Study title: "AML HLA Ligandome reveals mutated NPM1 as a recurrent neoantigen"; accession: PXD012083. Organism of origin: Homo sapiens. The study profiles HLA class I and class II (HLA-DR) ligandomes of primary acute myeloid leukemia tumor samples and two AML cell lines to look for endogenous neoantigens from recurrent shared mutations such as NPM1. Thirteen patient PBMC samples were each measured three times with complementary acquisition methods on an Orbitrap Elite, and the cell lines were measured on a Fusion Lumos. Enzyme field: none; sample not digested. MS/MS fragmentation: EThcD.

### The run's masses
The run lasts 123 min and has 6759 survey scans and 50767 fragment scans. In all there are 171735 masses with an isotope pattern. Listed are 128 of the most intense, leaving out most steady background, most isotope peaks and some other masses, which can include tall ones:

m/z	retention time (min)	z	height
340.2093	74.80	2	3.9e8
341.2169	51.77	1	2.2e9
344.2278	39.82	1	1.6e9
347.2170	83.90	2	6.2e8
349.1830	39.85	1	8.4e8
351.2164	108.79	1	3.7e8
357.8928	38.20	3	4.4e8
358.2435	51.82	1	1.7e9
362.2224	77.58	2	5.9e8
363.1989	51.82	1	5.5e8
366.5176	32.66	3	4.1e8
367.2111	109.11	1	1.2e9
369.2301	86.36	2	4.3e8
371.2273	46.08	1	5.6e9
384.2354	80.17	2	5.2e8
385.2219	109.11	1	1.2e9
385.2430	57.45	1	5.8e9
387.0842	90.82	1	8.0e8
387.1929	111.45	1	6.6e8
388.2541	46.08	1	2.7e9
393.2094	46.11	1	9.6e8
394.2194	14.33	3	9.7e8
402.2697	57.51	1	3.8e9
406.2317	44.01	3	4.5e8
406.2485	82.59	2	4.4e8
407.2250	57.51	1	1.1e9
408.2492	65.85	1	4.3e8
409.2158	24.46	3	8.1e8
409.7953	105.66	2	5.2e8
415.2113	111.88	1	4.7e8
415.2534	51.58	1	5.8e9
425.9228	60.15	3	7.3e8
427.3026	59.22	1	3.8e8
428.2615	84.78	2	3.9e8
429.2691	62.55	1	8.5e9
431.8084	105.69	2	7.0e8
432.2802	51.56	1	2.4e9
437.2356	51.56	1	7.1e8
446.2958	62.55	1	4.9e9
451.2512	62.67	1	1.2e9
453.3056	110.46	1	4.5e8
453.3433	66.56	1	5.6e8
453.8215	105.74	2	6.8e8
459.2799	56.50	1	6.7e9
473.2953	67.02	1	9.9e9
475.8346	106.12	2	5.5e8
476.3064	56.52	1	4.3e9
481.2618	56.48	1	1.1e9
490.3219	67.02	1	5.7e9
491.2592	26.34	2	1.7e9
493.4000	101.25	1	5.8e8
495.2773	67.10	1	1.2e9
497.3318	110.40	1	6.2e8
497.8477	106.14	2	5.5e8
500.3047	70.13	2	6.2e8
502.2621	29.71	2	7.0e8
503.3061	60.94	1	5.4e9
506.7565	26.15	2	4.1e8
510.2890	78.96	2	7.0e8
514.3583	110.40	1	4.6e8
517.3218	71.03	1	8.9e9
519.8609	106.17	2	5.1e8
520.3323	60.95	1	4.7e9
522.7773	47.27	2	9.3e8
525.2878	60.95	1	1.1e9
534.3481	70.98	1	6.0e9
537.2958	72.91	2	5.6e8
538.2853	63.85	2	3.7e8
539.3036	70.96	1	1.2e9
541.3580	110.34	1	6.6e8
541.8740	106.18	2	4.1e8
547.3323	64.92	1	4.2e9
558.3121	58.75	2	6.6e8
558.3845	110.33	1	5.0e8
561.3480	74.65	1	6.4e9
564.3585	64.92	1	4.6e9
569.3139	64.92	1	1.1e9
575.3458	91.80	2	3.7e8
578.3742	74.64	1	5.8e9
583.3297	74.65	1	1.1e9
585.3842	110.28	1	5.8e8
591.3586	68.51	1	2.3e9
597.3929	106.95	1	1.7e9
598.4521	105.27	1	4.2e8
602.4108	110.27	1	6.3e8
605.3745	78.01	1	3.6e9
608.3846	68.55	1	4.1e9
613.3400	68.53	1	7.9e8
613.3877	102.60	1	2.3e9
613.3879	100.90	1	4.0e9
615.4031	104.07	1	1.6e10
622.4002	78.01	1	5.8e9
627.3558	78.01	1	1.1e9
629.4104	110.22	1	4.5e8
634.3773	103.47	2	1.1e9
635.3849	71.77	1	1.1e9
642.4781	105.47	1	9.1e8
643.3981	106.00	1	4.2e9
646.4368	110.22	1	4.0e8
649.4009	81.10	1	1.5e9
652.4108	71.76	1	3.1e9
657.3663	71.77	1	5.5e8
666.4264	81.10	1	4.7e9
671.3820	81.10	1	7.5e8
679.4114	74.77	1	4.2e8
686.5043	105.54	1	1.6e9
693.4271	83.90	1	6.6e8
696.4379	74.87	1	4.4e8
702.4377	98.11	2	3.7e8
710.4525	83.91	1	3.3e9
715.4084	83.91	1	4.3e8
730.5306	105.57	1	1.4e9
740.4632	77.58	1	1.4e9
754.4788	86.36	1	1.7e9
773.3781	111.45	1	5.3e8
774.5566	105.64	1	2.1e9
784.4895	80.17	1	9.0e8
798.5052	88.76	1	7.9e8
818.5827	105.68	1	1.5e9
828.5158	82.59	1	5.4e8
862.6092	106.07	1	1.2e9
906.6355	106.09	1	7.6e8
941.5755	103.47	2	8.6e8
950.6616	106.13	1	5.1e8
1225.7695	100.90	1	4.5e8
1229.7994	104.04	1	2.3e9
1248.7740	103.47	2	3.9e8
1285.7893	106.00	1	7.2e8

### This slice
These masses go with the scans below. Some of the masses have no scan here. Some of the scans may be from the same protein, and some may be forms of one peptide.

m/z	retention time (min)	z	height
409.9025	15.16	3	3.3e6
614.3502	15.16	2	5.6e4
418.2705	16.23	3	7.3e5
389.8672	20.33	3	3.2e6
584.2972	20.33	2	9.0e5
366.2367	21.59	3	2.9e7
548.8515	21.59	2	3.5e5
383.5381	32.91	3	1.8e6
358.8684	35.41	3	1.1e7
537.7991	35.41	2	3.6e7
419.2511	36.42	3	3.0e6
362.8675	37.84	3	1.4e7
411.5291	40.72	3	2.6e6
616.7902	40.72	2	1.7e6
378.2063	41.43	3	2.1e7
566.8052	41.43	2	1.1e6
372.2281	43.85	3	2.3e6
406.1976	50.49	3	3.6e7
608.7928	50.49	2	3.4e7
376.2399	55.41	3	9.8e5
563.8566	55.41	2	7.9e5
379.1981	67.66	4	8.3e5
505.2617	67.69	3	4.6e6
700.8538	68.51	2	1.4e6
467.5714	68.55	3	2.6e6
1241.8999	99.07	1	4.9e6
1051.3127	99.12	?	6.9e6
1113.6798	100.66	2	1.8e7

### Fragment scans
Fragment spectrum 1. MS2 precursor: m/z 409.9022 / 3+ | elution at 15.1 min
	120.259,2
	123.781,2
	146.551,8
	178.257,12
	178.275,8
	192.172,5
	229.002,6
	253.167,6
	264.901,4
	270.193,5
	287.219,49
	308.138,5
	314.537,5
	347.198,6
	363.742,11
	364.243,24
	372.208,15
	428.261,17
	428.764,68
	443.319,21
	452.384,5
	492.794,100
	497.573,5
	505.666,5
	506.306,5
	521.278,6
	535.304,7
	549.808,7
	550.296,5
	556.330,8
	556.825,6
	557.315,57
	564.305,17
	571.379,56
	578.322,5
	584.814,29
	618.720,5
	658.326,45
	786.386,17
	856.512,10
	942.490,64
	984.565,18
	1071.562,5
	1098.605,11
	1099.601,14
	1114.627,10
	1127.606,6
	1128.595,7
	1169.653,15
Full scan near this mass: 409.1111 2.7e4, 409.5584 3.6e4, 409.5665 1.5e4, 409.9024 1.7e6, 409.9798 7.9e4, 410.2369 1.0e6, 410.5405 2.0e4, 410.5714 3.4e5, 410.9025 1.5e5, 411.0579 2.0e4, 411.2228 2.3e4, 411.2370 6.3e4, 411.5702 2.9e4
Peak assignments:
| m/z | ion |
|---|---|
| 253.167 | b2-NH3 |
| 270.193 | b2 |
| 287.219 | c2 |
| 364.243 | c5²⁺ |
| 372.208 | y8³⁺ |
| 428.764 | c6²⁺ |
| 443.319 | c3 |
| 492.794 | c7²⁺ |
| 557.315 | c8²⁺ |
| 571.379 | c4 |
| 658.326 | z5 |
| 786.386 | z6 |
| 856.512 | c6 |
| 942.490 | z7 |
| 1099.601 | z8+H |
Putative peptide: LRRQREQEI
Match probability: 99%
Not ruled out: nothing close
Source protein: GRB10-interacting GYF protein 2 (GIGYF2, Q6Y7W6)

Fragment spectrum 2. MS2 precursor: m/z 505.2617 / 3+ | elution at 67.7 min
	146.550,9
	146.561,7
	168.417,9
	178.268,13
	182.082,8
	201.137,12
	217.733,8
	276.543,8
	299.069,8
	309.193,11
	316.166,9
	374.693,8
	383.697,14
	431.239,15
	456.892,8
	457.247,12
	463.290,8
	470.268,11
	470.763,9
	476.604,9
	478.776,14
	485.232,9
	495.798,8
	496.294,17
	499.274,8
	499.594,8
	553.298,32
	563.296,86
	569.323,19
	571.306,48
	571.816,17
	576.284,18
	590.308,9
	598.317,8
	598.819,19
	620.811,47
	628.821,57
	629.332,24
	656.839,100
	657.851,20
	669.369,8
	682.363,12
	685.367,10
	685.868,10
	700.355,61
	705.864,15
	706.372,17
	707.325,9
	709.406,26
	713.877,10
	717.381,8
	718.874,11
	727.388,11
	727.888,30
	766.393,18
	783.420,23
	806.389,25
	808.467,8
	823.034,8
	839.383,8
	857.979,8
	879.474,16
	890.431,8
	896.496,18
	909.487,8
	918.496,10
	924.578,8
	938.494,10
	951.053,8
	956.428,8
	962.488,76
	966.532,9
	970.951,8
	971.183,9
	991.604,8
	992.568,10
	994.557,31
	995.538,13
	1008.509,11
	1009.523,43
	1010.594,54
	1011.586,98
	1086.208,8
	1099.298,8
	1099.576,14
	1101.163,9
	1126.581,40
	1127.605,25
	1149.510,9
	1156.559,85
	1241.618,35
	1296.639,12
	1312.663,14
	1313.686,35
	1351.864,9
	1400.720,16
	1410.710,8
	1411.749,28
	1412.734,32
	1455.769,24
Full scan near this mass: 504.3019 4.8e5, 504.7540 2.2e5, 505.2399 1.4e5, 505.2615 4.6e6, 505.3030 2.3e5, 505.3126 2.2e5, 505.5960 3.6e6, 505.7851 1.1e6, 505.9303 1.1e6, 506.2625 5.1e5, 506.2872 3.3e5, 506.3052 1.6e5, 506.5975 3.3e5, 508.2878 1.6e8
Peak assignments:
| m/z | ion |
|---|---|
| 457.247 | y11³⁺ |
| 553.298 | z5 |
| 563.296 | z9²⁺ |
| 569.323 | y5 |
| 571.306 | y9²⁺ |
| 576.284 | c5 |
| 620.811 | z10²⁺ |
| 628.821 | y10²⁺ |
| 656.839 | c11²⁺ |
| 685.367 | y11²⁺ |
| 685.868 | y11²⁺+i |
| 700.355 | c12²⁺ |
| 705.864 | z12²⁺ |
| 706.372 | z12²⁺+i |
| 707.325 | c6 |
| 709.406 | z6 |
| 713.877 | y12²⁺ |
| 806.389 | c7 |
| 808.467 | z7 |
| 938.494 | y8-NH3 |
| 962.488 | c8 |
| 1156.559 | c10 |
| 1241.618 | z10+H |
| 1312.663 | c11 |
| 1410.710 | z12 |
Putative peptide: SGIDWMVRHGRSL
Match probability: 99%
Not ruled out: nothing close
Source protein: Stalled ribosome sensor GCN1 (GCN1, Q92616)

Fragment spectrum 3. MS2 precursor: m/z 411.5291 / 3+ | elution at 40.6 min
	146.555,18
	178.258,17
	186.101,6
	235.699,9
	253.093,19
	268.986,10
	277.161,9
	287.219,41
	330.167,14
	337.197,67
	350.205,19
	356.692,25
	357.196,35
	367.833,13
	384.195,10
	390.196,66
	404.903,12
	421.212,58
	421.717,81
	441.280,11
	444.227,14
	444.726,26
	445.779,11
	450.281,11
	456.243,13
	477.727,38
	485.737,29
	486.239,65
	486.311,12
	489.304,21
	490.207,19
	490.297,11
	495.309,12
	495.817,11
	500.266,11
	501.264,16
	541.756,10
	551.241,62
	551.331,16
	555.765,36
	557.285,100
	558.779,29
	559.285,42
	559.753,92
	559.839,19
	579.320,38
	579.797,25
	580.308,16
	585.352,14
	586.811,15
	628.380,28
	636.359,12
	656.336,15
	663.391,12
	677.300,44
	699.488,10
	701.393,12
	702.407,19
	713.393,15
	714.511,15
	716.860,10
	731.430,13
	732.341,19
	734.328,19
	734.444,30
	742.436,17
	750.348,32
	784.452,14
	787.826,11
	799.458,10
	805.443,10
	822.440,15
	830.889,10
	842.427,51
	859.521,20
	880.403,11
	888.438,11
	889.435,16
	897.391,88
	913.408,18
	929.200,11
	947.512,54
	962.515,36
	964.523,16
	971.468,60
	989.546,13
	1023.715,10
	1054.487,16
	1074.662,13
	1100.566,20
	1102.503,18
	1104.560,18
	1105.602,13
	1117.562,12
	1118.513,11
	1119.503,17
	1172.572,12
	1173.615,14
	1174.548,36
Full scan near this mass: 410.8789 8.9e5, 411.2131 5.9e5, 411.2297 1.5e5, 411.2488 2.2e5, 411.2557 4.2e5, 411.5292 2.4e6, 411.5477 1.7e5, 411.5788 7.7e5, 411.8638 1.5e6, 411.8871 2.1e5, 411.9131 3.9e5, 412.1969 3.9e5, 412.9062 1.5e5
Peak assignments:
| m/z | ion |
|---|---|
| 337.197 | c2 |
| 357.196 | c5²⁺ |
| 390.196 | precursor-CH4SO³⁺ |
| 421.717 | c6²⁺ |
| 477.727 | b7²⁺ |
| 486.239 | c7²⁺ |
| 500.266 | c3 |
| 551.241 | b8²⁺ |
| 557.285 | c4 |
| 559.753 | c8²⁺ |
| 677.300 | z5 |
| 713.393 | c5 |
| 732.341 | y6-H2O |
| 734.328 | z6 |
| 750.348 | y6 |
| 842.427 | c6 |
| 897.391 | z7 |
| 913.408 | y7 |
| 971.468 | c7 |
| 1118.513 | c8 |
Putative peptide: YRYGREEM(ox)L
Match probability: 99%
Not ruled out: nothing close
Source protein: GRB10-interacting GYF protein 2 (GIGYF2, Q6Y7W6) (or a close relative)

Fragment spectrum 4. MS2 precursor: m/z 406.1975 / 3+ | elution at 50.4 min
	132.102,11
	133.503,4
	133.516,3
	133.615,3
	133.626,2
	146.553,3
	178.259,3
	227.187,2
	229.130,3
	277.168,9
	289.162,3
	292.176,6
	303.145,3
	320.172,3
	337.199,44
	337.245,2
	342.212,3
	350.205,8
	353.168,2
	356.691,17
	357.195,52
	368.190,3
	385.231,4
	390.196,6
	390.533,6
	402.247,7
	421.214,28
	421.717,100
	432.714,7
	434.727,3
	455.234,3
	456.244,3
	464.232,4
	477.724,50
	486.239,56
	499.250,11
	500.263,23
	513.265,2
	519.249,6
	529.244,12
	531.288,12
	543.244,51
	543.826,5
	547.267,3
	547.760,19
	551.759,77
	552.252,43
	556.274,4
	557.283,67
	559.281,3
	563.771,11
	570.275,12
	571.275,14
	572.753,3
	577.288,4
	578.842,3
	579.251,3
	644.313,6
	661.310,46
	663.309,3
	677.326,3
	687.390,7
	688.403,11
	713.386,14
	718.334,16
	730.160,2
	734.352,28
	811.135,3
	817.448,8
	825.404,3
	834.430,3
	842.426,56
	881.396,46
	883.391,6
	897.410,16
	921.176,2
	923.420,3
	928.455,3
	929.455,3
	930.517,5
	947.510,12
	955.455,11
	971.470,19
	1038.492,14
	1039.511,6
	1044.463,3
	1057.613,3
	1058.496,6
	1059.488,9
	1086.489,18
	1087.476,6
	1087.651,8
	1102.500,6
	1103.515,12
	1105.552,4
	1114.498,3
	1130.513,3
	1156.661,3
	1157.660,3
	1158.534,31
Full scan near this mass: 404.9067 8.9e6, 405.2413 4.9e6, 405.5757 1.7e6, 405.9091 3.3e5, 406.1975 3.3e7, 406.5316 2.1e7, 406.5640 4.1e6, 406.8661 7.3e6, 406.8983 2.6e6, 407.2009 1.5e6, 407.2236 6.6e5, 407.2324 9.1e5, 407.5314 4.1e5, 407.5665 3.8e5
Relative to scan 3, the neutral mass is about 15.99 Da lighter. The peaks in common include that scan's c3, c4, c5, c5²⁺, c6, c6²⁺, c7 and c7²⁺. Shifted by that mass, divided by the ion's charge: that scan's b8²⁺ to 543.244, c8 to 1102.500, c8²⁺ to 551.759, y6 to 734.352, y7 to 897.410.
Peak assignments:
| m/z | ion |
|---|---|
| 132.102 | y1 |
| 292.176 | a2 |
| 303.145 | b2-NH3 |
| 320.172 | b2 |
| 337.199 | c2 |
| 357.195 | c5²⁺ |
| 421.717 | c6²⁺ |
| 477.724 | b7²⁺ |
| 486.239 | c7²⁺ |
| 500.263 | c3 |
| 519.249 | z8²⁺ |
| 543.244 | b8²⁺ |
| 551.759 | c8²⁺ |
| 556.274 | c4-H |
| 557.283 | c4 |
| 661.310 | z5 |
| 677.326 | y5 |
| 713.386 | c5 |
| 718.334 | z6 |
| 734.352 | y6 |
| 825.404 | b6 |
| 842.426 | c6 |
| 881.396 | z7 |
| 897.410 | y7 |
| 971.470 | c7 |
| 1102.500 | c8 |
Putative peptide: YRYGREEML
Match probability: 99%
Not ruled out: nothing close
Source protein: GRB10-interacting GYF protein 2 (GIGYF2, Q6Y7W6) (or a close relative)

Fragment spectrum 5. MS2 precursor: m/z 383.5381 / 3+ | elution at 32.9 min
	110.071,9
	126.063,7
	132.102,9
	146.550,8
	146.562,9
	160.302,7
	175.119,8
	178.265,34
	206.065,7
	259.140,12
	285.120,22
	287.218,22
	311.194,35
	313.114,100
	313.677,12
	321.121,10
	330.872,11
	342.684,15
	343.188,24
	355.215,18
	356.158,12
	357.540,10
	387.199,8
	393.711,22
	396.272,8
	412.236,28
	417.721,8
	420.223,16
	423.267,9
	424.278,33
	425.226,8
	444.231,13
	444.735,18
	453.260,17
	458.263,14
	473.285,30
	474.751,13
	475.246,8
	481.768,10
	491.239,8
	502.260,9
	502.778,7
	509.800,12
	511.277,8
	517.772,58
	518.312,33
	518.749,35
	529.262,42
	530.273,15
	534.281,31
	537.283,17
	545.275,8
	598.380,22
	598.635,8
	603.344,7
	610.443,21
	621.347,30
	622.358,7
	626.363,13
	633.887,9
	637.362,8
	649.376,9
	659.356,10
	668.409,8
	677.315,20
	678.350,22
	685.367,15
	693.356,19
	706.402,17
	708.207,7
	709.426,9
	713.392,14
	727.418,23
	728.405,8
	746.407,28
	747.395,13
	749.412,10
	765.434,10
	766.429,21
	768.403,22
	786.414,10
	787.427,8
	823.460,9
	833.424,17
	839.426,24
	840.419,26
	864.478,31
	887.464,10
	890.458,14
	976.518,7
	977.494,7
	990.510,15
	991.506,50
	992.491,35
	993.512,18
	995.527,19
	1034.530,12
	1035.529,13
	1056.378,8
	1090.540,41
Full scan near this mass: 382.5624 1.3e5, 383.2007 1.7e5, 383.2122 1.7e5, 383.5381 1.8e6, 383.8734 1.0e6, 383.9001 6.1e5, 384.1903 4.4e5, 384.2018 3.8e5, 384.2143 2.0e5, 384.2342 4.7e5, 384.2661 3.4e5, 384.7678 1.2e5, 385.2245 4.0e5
Peak assignments:
| m/z | ion |
|---|---|
| 110.071 | imm. H |
| 132.102 | y1 |
| 311.194 | c2 |
| 343.188 | c5²⁺ |
| 393.711 | c6²⁺ |
| 444.231 | c7²⁺ |
| 517.772 | c8²⁺ |
| 529.262 | c4 |
| 621.347 | z5 |
| 622.358 | z5+H |
| 637.362 | y5 |
| 685.367 | c5 |
| 786.414 | c6 |
| 839.426 | z7 |
| 887.464 | c7 |
| 995.527 | z8 |
| 1034.530 | c8 |
| 1035.529 | c8+i |
Putative peptide: HRAM(ox)RTTFL
Match probability: 99%
Not ruled out: nothing close
Source protein: 1-acyl-sn-glycerol-3-phosphate acyltransferase beta (AGPAT2, O15120)

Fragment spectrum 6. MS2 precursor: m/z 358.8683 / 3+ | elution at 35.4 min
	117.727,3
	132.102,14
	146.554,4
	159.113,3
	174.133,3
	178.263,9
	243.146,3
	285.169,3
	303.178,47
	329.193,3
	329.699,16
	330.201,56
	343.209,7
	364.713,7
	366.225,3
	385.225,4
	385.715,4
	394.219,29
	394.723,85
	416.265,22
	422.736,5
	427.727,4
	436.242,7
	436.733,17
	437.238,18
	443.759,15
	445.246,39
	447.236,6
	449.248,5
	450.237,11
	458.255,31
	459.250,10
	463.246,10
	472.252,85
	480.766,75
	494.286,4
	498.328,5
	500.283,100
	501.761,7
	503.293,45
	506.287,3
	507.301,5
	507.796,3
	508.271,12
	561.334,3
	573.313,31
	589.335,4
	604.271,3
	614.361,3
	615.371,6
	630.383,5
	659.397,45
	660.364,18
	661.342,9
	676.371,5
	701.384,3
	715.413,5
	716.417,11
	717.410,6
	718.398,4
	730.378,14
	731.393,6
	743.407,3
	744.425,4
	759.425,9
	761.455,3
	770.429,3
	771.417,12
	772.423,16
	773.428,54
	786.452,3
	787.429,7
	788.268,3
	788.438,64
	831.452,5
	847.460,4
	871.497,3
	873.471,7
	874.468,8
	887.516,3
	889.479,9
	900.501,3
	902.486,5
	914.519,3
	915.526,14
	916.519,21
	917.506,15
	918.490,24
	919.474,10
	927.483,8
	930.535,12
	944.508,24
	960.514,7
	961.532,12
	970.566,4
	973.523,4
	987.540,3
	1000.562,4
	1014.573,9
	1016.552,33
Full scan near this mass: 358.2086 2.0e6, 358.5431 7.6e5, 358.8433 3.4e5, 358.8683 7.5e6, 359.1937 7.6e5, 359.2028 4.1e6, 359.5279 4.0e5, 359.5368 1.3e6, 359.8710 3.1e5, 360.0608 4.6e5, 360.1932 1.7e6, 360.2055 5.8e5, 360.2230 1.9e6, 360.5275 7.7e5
Peak assignments:
| m/z | ion |
|---|---|
| 132.102 | y1 |
| 303.178 | c2 |
| 330.201 | c5²⁺ |
| 394.723 | c6²⁺ |
| 416.265 | c3 |
| 427.727 | b7-H2O²⁺ |
| 436.733 | b7²⁺ |
| 437.238 | b7²⁺+i |
| 445.246 | c7²⁺ |
| 463.246 | b8-H2O²⁺ |
| 472.252 | b8²⁺ |
| 480.766 | c8²⁺ |
| 503.293 | c4 |
| 573.313 | z5 |
| 589.335 | y5 |
| 659.397 | c5 |
| 676.371 | y6 |
| 771.417 | b6 |
| 772.423 | y7-NH3 |
| 773.428 | z7 |
| 787.429 | c6-H |
| 788.438 | c6 |
| 889.479 | c7 |
| 930.535 | z8+H |
| 960.514 | c8 |
Putative peptide: ERLSRETAL
Match probability: 99%
Not ruled out: nothing close
Source protein: Signal transducer and activator of transcription 5A (STAT5A, P42229) (or a close relative)

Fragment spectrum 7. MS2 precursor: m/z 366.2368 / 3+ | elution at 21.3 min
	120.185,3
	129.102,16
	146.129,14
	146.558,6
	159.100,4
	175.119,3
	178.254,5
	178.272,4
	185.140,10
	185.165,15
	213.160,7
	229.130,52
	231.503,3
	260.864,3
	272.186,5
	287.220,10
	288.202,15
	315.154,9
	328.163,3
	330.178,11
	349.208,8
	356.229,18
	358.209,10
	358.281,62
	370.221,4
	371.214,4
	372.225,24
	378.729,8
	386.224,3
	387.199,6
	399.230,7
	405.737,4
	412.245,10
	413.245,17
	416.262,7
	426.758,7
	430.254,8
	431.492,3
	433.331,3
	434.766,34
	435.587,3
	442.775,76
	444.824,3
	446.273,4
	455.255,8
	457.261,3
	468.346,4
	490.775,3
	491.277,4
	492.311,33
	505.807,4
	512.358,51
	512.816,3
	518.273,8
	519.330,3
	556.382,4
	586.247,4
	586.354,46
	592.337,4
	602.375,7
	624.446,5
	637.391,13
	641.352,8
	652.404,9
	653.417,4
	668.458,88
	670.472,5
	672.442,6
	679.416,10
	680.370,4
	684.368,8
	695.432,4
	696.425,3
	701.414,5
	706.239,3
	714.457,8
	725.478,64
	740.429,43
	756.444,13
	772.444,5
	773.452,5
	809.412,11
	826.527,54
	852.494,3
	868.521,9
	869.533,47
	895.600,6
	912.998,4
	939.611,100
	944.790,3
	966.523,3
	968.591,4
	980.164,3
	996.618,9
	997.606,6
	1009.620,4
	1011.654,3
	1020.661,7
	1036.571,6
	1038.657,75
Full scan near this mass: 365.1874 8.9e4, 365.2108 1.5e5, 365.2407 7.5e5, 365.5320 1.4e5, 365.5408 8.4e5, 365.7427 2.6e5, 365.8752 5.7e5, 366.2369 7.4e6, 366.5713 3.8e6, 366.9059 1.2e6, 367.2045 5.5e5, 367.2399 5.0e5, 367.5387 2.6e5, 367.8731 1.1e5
Peak assignments:
| m/z | ion |
|---|---|
| 159.100 | z1 |
| 175.119 | y1 |
| 185.165 | a2 |
| 213.160 | b2 |
| 272.186 | z2 |
| 288.202 | y2 |
| 358.281 | c3 |
| 372.225 | y3-NH3 |
| 378.729 | y7²⁺ |
| 430.254 | z4 |
| 434.766 | z8²⁺ |
| 442.775 | y8²⁺ |
| 446.273 | y4 |
| 492.311 | y9²⁺ |
| 512.358 | c5 |
| 586.354 | z5 |
| 602.375 | y5 |
| 668.458 | c6 |
| 725.478 | c7 |
| 740.429 | z7 |
| 756.444 | y7 |
| 826.527 | c8 |
| 868.521 | z8 |
| 869.533 | z8+H |
| 939.611 | c9 |
Putative peptide: IVKGPRGTLR
Match probability: 99%
Not ruled out: nothing close
Source protein: Large ribosomal subunit protein uL6 (RPL9, P32969)

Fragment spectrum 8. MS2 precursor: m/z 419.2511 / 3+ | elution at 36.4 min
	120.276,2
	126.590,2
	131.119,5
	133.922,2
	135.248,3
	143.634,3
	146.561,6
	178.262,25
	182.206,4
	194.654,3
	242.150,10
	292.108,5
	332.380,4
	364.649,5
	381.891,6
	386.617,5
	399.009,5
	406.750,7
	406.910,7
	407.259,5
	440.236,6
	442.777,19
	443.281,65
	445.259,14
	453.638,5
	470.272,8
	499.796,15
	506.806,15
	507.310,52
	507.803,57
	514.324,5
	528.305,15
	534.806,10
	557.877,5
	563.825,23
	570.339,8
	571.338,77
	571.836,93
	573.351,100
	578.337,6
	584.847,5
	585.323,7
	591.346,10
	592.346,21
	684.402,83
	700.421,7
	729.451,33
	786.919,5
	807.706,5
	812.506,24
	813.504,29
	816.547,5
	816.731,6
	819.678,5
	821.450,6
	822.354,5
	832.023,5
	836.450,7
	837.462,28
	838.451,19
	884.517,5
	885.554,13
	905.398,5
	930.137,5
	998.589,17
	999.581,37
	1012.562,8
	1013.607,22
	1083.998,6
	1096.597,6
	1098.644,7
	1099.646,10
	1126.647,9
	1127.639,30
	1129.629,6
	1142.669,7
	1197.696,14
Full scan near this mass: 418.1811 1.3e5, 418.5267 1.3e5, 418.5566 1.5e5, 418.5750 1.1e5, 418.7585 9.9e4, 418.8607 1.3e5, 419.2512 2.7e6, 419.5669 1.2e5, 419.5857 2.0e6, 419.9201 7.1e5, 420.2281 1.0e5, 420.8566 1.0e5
Peak assignments:
| m/z | ion |
|---|---|
| 131.119 | c1 |
| 242.150 | b2 |
| 406.750 | z6²⁺ |
| 443.281 | c6²⁺ |
| 445.259 | c3 |
| 499.796 | z7²⁺ |
| 507.310 | c7²⁺ |
| 507.803 | y7²⁺ |
| 528.305 | z4 |
| 563.825 | z8²⁺ |
| 571.338 | c8²⁺ |
| 571.836 | y8²⁺ |
| 573.351 | c4 |
| 684.402 | z5 |
| 700.421 | y5 |
| 729.451 | c5 |
| 812.506 | z6 |
| 813.504 | z6+H |
| 885.554 | c6 |
| 998.589 | z7 |
| 999.581 | z7+H |
| 1013.607 | c7 |
| 1126.647 | z8 |
| 1127.639 | z8+H |
| 1142.669 | y8 |
Putative peptide: IQWKRRQQL
Match probability: 99%
Not ruled out: nothing close
Source protein: Signal transducer and activator of transcription 5A (STAT5A, P42229) (or a close relative)

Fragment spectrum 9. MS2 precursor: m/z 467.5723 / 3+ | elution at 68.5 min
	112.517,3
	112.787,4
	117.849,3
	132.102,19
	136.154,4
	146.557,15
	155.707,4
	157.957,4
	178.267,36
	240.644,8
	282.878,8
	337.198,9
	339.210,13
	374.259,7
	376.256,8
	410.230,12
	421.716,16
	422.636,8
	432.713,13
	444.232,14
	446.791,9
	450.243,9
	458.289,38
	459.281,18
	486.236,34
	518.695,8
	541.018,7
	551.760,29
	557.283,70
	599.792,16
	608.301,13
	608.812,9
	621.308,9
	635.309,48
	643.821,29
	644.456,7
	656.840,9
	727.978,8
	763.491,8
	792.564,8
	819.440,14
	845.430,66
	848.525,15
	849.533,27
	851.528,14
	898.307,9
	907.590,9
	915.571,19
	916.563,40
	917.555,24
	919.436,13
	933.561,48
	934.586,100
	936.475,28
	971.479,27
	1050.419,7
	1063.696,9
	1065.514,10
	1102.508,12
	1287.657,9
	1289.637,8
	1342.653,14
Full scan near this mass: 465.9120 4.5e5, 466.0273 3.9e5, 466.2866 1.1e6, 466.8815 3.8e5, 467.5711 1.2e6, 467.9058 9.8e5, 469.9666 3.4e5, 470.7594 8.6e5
Relative to scan 4, the neutral mass is about 184.12 Da heavier. Recurring here: that scan's c2, c4, c6²⁺, c7, c7²⁺, c8, c8²⁺ and y1. Shifted by that mass, divided by the ion's charge: scan 4's b8²⁺ to 635.309 (b10²⁺ here), z5 to 845.430 (z7 here), z7 to 1065.514 (z9 here).
Peak assignments:
| m/z | ion |
|---|---|
| 132.102 | y1 |
| 337.198 | c2 |
| 421.716 | c6²⁺ |
| 486.236 | c7²⁺ |
| 551.760 | c8²⁺ |
| 557.283 | c4 |
| 599.792 | b9²⁺ |
| 608.301 | c9²⁺ |
| 635.309 | b10²⁺ |
| 643.821 | c10²⁺ |
| 845.430 | z7 |
| 971.479 | c7 |
| 1065.514 | z9 |
| 1102.508 | c8 |
Putative peptide: YRYGREEMLAL
Match probability: 99%
Not ruled out: nothing close
Source protein: GRB10-interacting GYF protein 2 (GIGYF2, Q6Y7W6) (or a close relative)

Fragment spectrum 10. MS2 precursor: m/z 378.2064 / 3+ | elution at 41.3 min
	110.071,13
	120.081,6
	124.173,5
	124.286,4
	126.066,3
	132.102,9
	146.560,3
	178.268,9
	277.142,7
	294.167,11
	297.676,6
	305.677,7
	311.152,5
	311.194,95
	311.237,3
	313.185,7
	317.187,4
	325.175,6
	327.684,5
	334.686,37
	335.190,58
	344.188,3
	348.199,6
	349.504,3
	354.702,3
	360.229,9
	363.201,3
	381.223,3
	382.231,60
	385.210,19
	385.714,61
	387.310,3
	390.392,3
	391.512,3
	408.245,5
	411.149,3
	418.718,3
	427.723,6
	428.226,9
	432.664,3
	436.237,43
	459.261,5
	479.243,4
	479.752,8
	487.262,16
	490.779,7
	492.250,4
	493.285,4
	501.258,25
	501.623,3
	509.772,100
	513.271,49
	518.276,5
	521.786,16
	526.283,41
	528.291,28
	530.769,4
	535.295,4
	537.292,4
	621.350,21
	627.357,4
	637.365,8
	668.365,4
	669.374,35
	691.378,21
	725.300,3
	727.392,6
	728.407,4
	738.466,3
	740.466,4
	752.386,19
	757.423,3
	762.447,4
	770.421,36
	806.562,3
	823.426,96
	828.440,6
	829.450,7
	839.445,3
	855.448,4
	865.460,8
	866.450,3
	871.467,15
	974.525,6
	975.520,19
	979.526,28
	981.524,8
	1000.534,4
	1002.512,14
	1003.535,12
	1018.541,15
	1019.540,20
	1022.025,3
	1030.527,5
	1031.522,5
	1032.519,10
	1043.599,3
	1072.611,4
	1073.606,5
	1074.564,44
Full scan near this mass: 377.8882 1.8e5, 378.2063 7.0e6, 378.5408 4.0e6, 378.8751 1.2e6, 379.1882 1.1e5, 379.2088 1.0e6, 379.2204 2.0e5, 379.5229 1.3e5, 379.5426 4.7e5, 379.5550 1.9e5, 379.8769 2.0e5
Against scan 5, this peptide measures about 16.00 Da lighter. Shared peaks include scan 5's c2, y1, y5 and z5. Moved by the same mass, divided by the ion's charge: scan 5's c4 to 513.271, c5 to 669.374, c5²⁺ to 335.190, c6 to 770.421, c6²⁺ to 385.714.
Peak assignments:
| m/z | ion |
|---|---|
| 110.071 | imm. H |
| 120.081 | imm. F |
| 132.102 | y1 |
| 277.142 | b2-NH3 |
| 294.167 | b2 |
| 311.194 | c2 |
| 335.190 | c5²⁺ |
| 381.223 | c3-H |
| 382.231 | c3 |
| 385.714 | c6²⁺ |
| 418.718 | b7-H2O²⁺ |
| 427.723 | b7²⁺ |
| 436.237 | c7²⁺ |
| 492.250 | b8-H2O²⁺ |
| 501.258 | b8²⁺ |
| 509.772 | c8²⁺ |
| 513.271 | c4 |
| 621.350 | z5 |
| 637.365 | y5 |
| 668.365 | c5-H |
| 669.374 | c5 |
| 752.386 | z6 |
| 770.421 | c6 |
| 823.426 | z7 |
| 839.445 | y7 |
| 871.467 | c7 |
| 979.526 | z8 |
| 1018.541 | c8 |
Putative peptide: HRAMRTTFL
Match probability: 99%
Not ruled out: nothing close
Source protein: 1-acyl-sn-glycerol-3-phosphate acyltransferase beta (AGPAT2, O15120)

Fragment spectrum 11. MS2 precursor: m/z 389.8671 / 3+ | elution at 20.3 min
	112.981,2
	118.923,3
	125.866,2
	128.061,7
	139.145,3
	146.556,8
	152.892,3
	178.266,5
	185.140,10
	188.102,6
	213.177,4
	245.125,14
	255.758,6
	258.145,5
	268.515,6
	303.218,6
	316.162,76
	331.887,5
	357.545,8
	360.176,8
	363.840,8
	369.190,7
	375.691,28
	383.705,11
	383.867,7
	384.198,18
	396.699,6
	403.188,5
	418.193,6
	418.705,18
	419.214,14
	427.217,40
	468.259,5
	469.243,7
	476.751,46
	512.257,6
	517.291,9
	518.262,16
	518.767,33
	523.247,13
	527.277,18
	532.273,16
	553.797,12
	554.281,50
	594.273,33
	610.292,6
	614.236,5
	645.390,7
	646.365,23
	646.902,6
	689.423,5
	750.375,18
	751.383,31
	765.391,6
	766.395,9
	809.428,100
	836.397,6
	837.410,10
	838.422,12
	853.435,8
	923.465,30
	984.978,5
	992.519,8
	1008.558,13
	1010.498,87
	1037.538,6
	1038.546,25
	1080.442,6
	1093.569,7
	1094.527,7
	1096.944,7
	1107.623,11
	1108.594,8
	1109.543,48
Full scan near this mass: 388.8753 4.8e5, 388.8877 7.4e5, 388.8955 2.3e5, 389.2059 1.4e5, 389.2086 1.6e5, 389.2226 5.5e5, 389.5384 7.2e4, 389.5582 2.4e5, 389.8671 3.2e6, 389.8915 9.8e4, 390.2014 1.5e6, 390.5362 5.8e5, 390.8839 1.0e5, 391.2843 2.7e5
Peak assignments:
| m/z | ion |
|---|---|
| 188.102 | a2 |
| 245.125 | y2-NH3 |
| 360.176 | z3 |
| 375.691 | z6²⁺ |
| 383.705 | y6²⁺ |
| 383.867 | precursor-H2O³⁺ |
| 384.198 | precursor-NH3³⁺ |
| 396.699 | b7²⁺ |
| 418.705 | y7-NH3²⁺ |
| 419.214 | z7²⁺ |
| 427.217 | y7²⁺ |
| 476.751 | y8²⁺ |
| 518.262 | y9-H2O²⁺ |
| 518.767 | y9-NH3²⁺ |
| 523.247 | z4 |
| 527.277 | y9²⁺ |
| 594.273 | z5 |
| 610.292 | y5 |
| 646.365 | c6 |
| 750.375 | z6 |
| 751.383 | z6+H |
| 766.395 | y6 |
| 809.428 | c7 |
| 836.397 | y7-NH3 |
| 837.410 | z7 |
| 838.422 | z7+H |
| 853.435 | y7 |
| 923.465 | c8 |
| 1010.498 | c9 |
| 1037.538 | z9 |
Putative peptide: NTVSRAYNSR
Match probability: 99%
Not ruled out: nothing close
Source protein: Mitochondrial import inner membrane translocase subunit Tim13 (TIMM13, Q9Y5L4)

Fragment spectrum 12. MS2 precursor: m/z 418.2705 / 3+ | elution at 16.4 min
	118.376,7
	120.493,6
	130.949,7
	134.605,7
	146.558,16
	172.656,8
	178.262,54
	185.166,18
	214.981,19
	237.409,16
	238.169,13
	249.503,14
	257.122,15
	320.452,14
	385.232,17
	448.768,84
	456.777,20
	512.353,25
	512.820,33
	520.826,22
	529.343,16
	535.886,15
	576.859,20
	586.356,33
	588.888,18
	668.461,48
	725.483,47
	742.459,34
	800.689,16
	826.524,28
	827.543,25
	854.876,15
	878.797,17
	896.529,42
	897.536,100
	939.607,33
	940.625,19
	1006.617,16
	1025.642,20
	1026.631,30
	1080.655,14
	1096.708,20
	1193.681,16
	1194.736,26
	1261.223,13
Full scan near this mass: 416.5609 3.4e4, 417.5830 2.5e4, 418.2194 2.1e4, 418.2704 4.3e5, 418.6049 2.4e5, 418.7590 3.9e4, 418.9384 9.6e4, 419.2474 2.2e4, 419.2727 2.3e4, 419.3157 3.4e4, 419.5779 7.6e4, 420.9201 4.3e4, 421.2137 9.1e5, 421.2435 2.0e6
Relative to scan 7, this peptide measures about 156.10 Da heavier. Shared peaks include that scan's c5, c6, c7, c8 and c9. Moved by the same mass, divided by the ion's charge: scan 7's y7²⁺ to 456.777 (y8²⁺ here), y8²⁺ to 520.826 (y9²⁺ here), z4 to 586.356 (z5 here), z5 to 742.459 (z6 here), z7 to 896.529 (z8 here).
Peak assignments:
| m/z | ion |
|---|---|
| 185.166 | a2 |
| 448.768 | z8²⁺ |
| 456.777 | y8²⁺ |
| 512.353 | c5 |
| 512.820 | z9²⁺ |
| 520.826 | y9²⁺ |
| 529.343 | z4 |
| 586.356 | z5 |
| 668.461 | c6 |
| 725.483 | c7 |
| 742.459 | z6 |
| 826.524 | c8 |
| 896.529 | z8 |
| 897.536 | z8+H |
| 939.607 | c9 |
Putative peptide: IVKGPRGTLRR
Match probability: 99%
Not ruled out: nothing close
Source protein: Large ribosomal subunit protein uL6 (RPL9, P32969)

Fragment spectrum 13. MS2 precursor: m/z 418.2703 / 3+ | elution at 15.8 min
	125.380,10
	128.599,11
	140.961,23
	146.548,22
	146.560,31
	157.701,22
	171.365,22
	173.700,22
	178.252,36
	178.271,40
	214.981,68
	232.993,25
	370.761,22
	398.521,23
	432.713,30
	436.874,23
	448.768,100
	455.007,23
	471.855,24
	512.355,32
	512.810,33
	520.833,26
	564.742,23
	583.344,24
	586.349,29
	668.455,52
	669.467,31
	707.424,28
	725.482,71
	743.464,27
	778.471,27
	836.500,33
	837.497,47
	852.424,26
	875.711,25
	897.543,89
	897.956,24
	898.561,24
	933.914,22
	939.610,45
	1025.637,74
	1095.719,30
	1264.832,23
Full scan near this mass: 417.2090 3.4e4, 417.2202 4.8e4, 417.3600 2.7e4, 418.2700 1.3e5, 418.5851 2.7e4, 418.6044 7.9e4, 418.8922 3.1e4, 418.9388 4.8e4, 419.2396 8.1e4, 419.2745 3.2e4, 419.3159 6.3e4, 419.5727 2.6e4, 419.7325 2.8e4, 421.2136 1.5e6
Same precursor as scan 12. The peaks in common include scan 12's c5, c6, c7, c9, y9²⁺, z5, z8²⁺ and z9²⁺.
Peak assignments:
| m/z | ion |
|---|---|
| 448.768 | z8²⁺ |
| 512.355 | c5 |
| 512.810 | z9²⁺ |
| 520.833 | y9²⁺ |
| 586.349 | z5 |
| 668.455 | c6 |
| 725.482 | c7 |
| 743.464 | z6+H |
| 939.610 | c9 |
| 1025.637 | z9+H |
| 1095.719 | c10 |
Putative peptide: IVKGPRGTLRR
Match probability: 99%
Not ruled out: nothing close
Source protein: Large ribosomal subunit protein uL6 (RPL9, P32969)

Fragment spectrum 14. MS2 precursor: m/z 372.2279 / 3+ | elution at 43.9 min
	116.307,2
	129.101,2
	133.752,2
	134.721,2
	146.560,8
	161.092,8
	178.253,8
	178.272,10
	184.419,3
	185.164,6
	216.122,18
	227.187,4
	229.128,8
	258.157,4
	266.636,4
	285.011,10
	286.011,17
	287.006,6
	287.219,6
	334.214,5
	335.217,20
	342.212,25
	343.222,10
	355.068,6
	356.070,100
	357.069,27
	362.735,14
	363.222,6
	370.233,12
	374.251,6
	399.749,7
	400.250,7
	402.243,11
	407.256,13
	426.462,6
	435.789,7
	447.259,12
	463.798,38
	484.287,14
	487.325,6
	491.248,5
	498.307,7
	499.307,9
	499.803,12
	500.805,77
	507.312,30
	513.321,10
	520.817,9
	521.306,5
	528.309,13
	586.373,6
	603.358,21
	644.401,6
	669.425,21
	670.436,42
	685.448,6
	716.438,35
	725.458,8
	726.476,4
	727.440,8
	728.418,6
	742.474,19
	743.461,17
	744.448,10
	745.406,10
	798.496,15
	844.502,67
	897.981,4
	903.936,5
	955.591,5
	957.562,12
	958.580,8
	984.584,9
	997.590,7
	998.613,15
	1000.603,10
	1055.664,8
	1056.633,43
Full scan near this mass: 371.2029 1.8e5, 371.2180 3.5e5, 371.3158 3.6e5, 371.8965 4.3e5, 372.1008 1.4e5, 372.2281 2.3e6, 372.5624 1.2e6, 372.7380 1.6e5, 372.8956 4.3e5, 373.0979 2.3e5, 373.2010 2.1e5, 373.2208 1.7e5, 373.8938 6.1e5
Peak assignments:
| m/z | ion |
|---|---|
| 161.092 | a2 |
| 335.217 | z5²⁺ |
| 343.222 | y5²⁺ |
| 400.250 | z3 |
| 407.256 | y6²⁺ |
| 447.259 | c4 |
| 463.798 | y7²⁺ |
| 498.307 | y8-H2O²⁺ |
| 499.307 | z8²⁺ |
| 500.805 | c8²⁺ |
| 507.312 | y8²⁺ |
| 513.321 | z4 |
| 603.358 | c5 |
| 669.425 | z5 |
| 670.436 | z5+H |
| 685.448 | y5 |
| 716.438 | c6 |
| 798.496 | z6+H |
| 844.502 | c7 |
| 997.590 | z8 |
| 998.613 | z8+H |
| 1000.603 | c8 |
Putative peptide: TSIQRIQRL
Match probability: 99%
Not ruled out: nothing close
Source protein: E3 ubiquitin-protein ligase UBR4 (UBR4, Q5T4S7)

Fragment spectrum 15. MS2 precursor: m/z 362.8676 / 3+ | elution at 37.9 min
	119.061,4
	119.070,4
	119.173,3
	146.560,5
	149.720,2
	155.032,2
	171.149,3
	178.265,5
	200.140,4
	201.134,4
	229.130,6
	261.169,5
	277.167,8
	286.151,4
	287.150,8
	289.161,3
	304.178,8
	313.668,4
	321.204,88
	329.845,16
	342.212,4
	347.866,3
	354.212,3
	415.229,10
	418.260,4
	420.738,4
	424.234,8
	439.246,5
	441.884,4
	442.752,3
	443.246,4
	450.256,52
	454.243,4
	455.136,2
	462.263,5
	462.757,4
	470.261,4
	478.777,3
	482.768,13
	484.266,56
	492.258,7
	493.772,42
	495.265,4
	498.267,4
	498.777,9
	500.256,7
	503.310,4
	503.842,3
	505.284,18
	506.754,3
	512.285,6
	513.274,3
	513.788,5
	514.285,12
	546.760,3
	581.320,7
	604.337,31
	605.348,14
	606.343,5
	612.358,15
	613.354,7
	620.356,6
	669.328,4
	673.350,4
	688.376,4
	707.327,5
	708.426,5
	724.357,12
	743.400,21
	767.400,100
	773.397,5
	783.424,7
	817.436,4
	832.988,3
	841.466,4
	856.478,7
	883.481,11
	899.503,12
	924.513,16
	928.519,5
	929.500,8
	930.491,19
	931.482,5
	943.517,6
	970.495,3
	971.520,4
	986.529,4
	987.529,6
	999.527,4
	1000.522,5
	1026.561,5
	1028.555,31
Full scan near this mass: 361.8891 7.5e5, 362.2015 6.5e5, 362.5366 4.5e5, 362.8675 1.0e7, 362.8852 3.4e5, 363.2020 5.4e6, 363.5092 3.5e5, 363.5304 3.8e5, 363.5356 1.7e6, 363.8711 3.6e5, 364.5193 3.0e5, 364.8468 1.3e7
Peak assignments:
| m/z | ion |
|---|---|
| 287.150 | b2-NH3 |
| 289.161 | b4-H2O²⁺ |
| 304.178 | b2 |
| 321.204 | c2 |
| 439.246 | a3 |
| 450.256 | c6²⁺ |
| 462.263 | z7²⁺ |
| 470.261 | y7²⁺ |
| 484.266 | c3 |
| 492.258 | y4 |
| 493.772 | c7²⁺ |
| 604.337 | z5 |
| 605.348 | z5+H |
| 612.358 | c4 |
| 620.356 | y5 |
| 743.400 | c5 |
| 767.400 | z6 |
| 783.424 | y6 |
| 899.503 | c6 |
| 924.513 | z7+H |
| 986.529 | c7 |
Putative peptide: FRYKMRSV
Match probability: 99%
Not ruled out: nothing close
Source protein: Large ribosomal subunit protein uL6 (RPL9, P32969)

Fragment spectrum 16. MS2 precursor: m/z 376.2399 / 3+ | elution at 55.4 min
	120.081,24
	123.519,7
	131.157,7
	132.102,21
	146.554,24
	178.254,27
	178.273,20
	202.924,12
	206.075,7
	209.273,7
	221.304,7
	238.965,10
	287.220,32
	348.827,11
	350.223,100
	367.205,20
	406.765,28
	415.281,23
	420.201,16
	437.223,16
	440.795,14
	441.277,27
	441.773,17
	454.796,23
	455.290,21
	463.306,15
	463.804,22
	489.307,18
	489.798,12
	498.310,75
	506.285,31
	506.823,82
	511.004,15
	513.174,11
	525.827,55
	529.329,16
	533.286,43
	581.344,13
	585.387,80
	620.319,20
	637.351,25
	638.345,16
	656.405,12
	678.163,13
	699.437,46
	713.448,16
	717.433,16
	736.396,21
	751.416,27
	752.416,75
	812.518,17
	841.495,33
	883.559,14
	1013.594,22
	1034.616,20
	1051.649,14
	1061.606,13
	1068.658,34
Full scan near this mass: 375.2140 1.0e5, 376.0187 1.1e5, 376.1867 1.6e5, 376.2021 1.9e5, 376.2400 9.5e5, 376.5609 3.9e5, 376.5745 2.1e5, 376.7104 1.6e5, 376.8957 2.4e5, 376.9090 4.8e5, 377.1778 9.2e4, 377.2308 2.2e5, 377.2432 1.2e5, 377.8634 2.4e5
Peak assignments:
| m/z | ion |
|---|---|
| 132.102 | y1 |
| 287.220 | c2 |
| 350.223 | c5²⁺ |
| 406.765 | c6²⁺ |
| 415.281 | c3 |
| 454.796 | b7²⁺ |
| 463.306 | c7²⁺ |
| 489.307 | b8-H2O²⁺ |
| 489.798 | b8-NH3²⁺ |
| 498.310 | b8²⁺ |
| 506.823 | c8²⁺ |
| 585.387 | z5 |
| 699.437 | c5 |
| 713.448 | z6 |
| 812.518 | c6 |
| 841.495 | z7 |
Putative peptide: IRQQRLISI
Match probability: 99%
Not ruled out: nothing close
Source protein: Nonsense-mediated mRNA decay factor SMG7 (SMG7, Q92540)

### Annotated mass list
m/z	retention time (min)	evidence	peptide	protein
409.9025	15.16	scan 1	LRRQREQEI	GIGYF2
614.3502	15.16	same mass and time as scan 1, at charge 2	LRRQREQEI	GIGYF2
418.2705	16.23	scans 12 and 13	IVKGPRGTLRR	RPL9
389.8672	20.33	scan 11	NTVSRAYNSR	TIMM13
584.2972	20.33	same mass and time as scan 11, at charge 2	NTVSRAYNSR	TIMM13
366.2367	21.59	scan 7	IVKGPRGTLR	RPL9
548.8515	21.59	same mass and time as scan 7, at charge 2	IVKGPRGTLR	RPL9
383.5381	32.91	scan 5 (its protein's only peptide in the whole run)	HRAM(ox)RTTFL	AGPAT2 (rests on one peptide)
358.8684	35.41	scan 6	ERLSRETAL	STAT5A (or a close relative)
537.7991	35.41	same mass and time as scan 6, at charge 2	ERLSRETAL	STAT5A (or a close relative)
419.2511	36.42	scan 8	IQWKRRQQL	STAT5A (or a close relative)
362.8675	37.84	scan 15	FRYKMRSV	RPL9
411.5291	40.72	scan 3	YRYGREEM(ox)L	GIGYF2 (or a close relative)
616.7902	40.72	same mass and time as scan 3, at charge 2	YRYGREEM(ox)L	GIGYF2 (or a close relative)
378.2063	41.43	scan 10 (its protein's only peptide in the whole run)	HRAMRTTFL	AGPAT2 (rests on one peptide)
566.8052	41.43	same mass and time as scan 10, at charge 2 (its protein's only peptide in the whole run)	HRAMRTTFL	AGPAT2 (rests on one peptide)
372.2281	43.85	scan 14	TSIQRIQRL	UBR4
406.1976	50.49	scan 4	YRYGREEML	GIGYF2 (or a close relative)
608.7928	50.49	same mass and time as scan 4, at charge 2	YRYGREEML	GIGYF2 (or a close relative)
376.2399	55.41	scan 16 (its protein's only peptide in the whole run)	IRQQRLISI	SMG7 (rests on one peptide)
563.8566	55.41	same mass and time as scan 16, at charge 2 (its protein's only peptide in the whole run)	IRQQRLISI	SMG7 (rests on one peptide)
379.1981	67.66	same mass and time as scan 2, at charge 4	SGIDWMVRHGRSL	GCN1
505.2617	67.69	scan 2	SGIDWMVRHGRSL	GCN1
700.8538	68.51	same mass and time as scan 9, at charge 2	YRYGREEMLAL	GIGYF2 (or a close relative)
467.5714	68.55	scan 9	YRYGREEMLAL	GIGYF2 (or a close relative)
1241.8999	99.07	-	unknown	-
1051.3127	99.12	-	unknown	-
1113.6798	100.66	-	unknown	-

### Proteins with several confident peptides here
- Scans 1, 3, 4 and 9: 3 peptides of GRB10-interacting GYF protein 2 (GIGYF2, Q6Y7W6). These scans cover residues 41-51 and 794-802 of its 1299 residues. 2 of the peptides could also come from a close relative.
- Scans 6 and 8: 2 peptides of Signal transducer and activator of transcription 5A (STAT5A, P42229). These scans cover residues 196-204 and 253-261 of its 794 residues. Each could also come from a close relative.
- Scans 7, 12, 13 and 15: 3 peptides of Large ribosomal subunit protein uL6 (RPL9, P32969). These scans cover residues 26-36 and 88-95 of its 192 residues.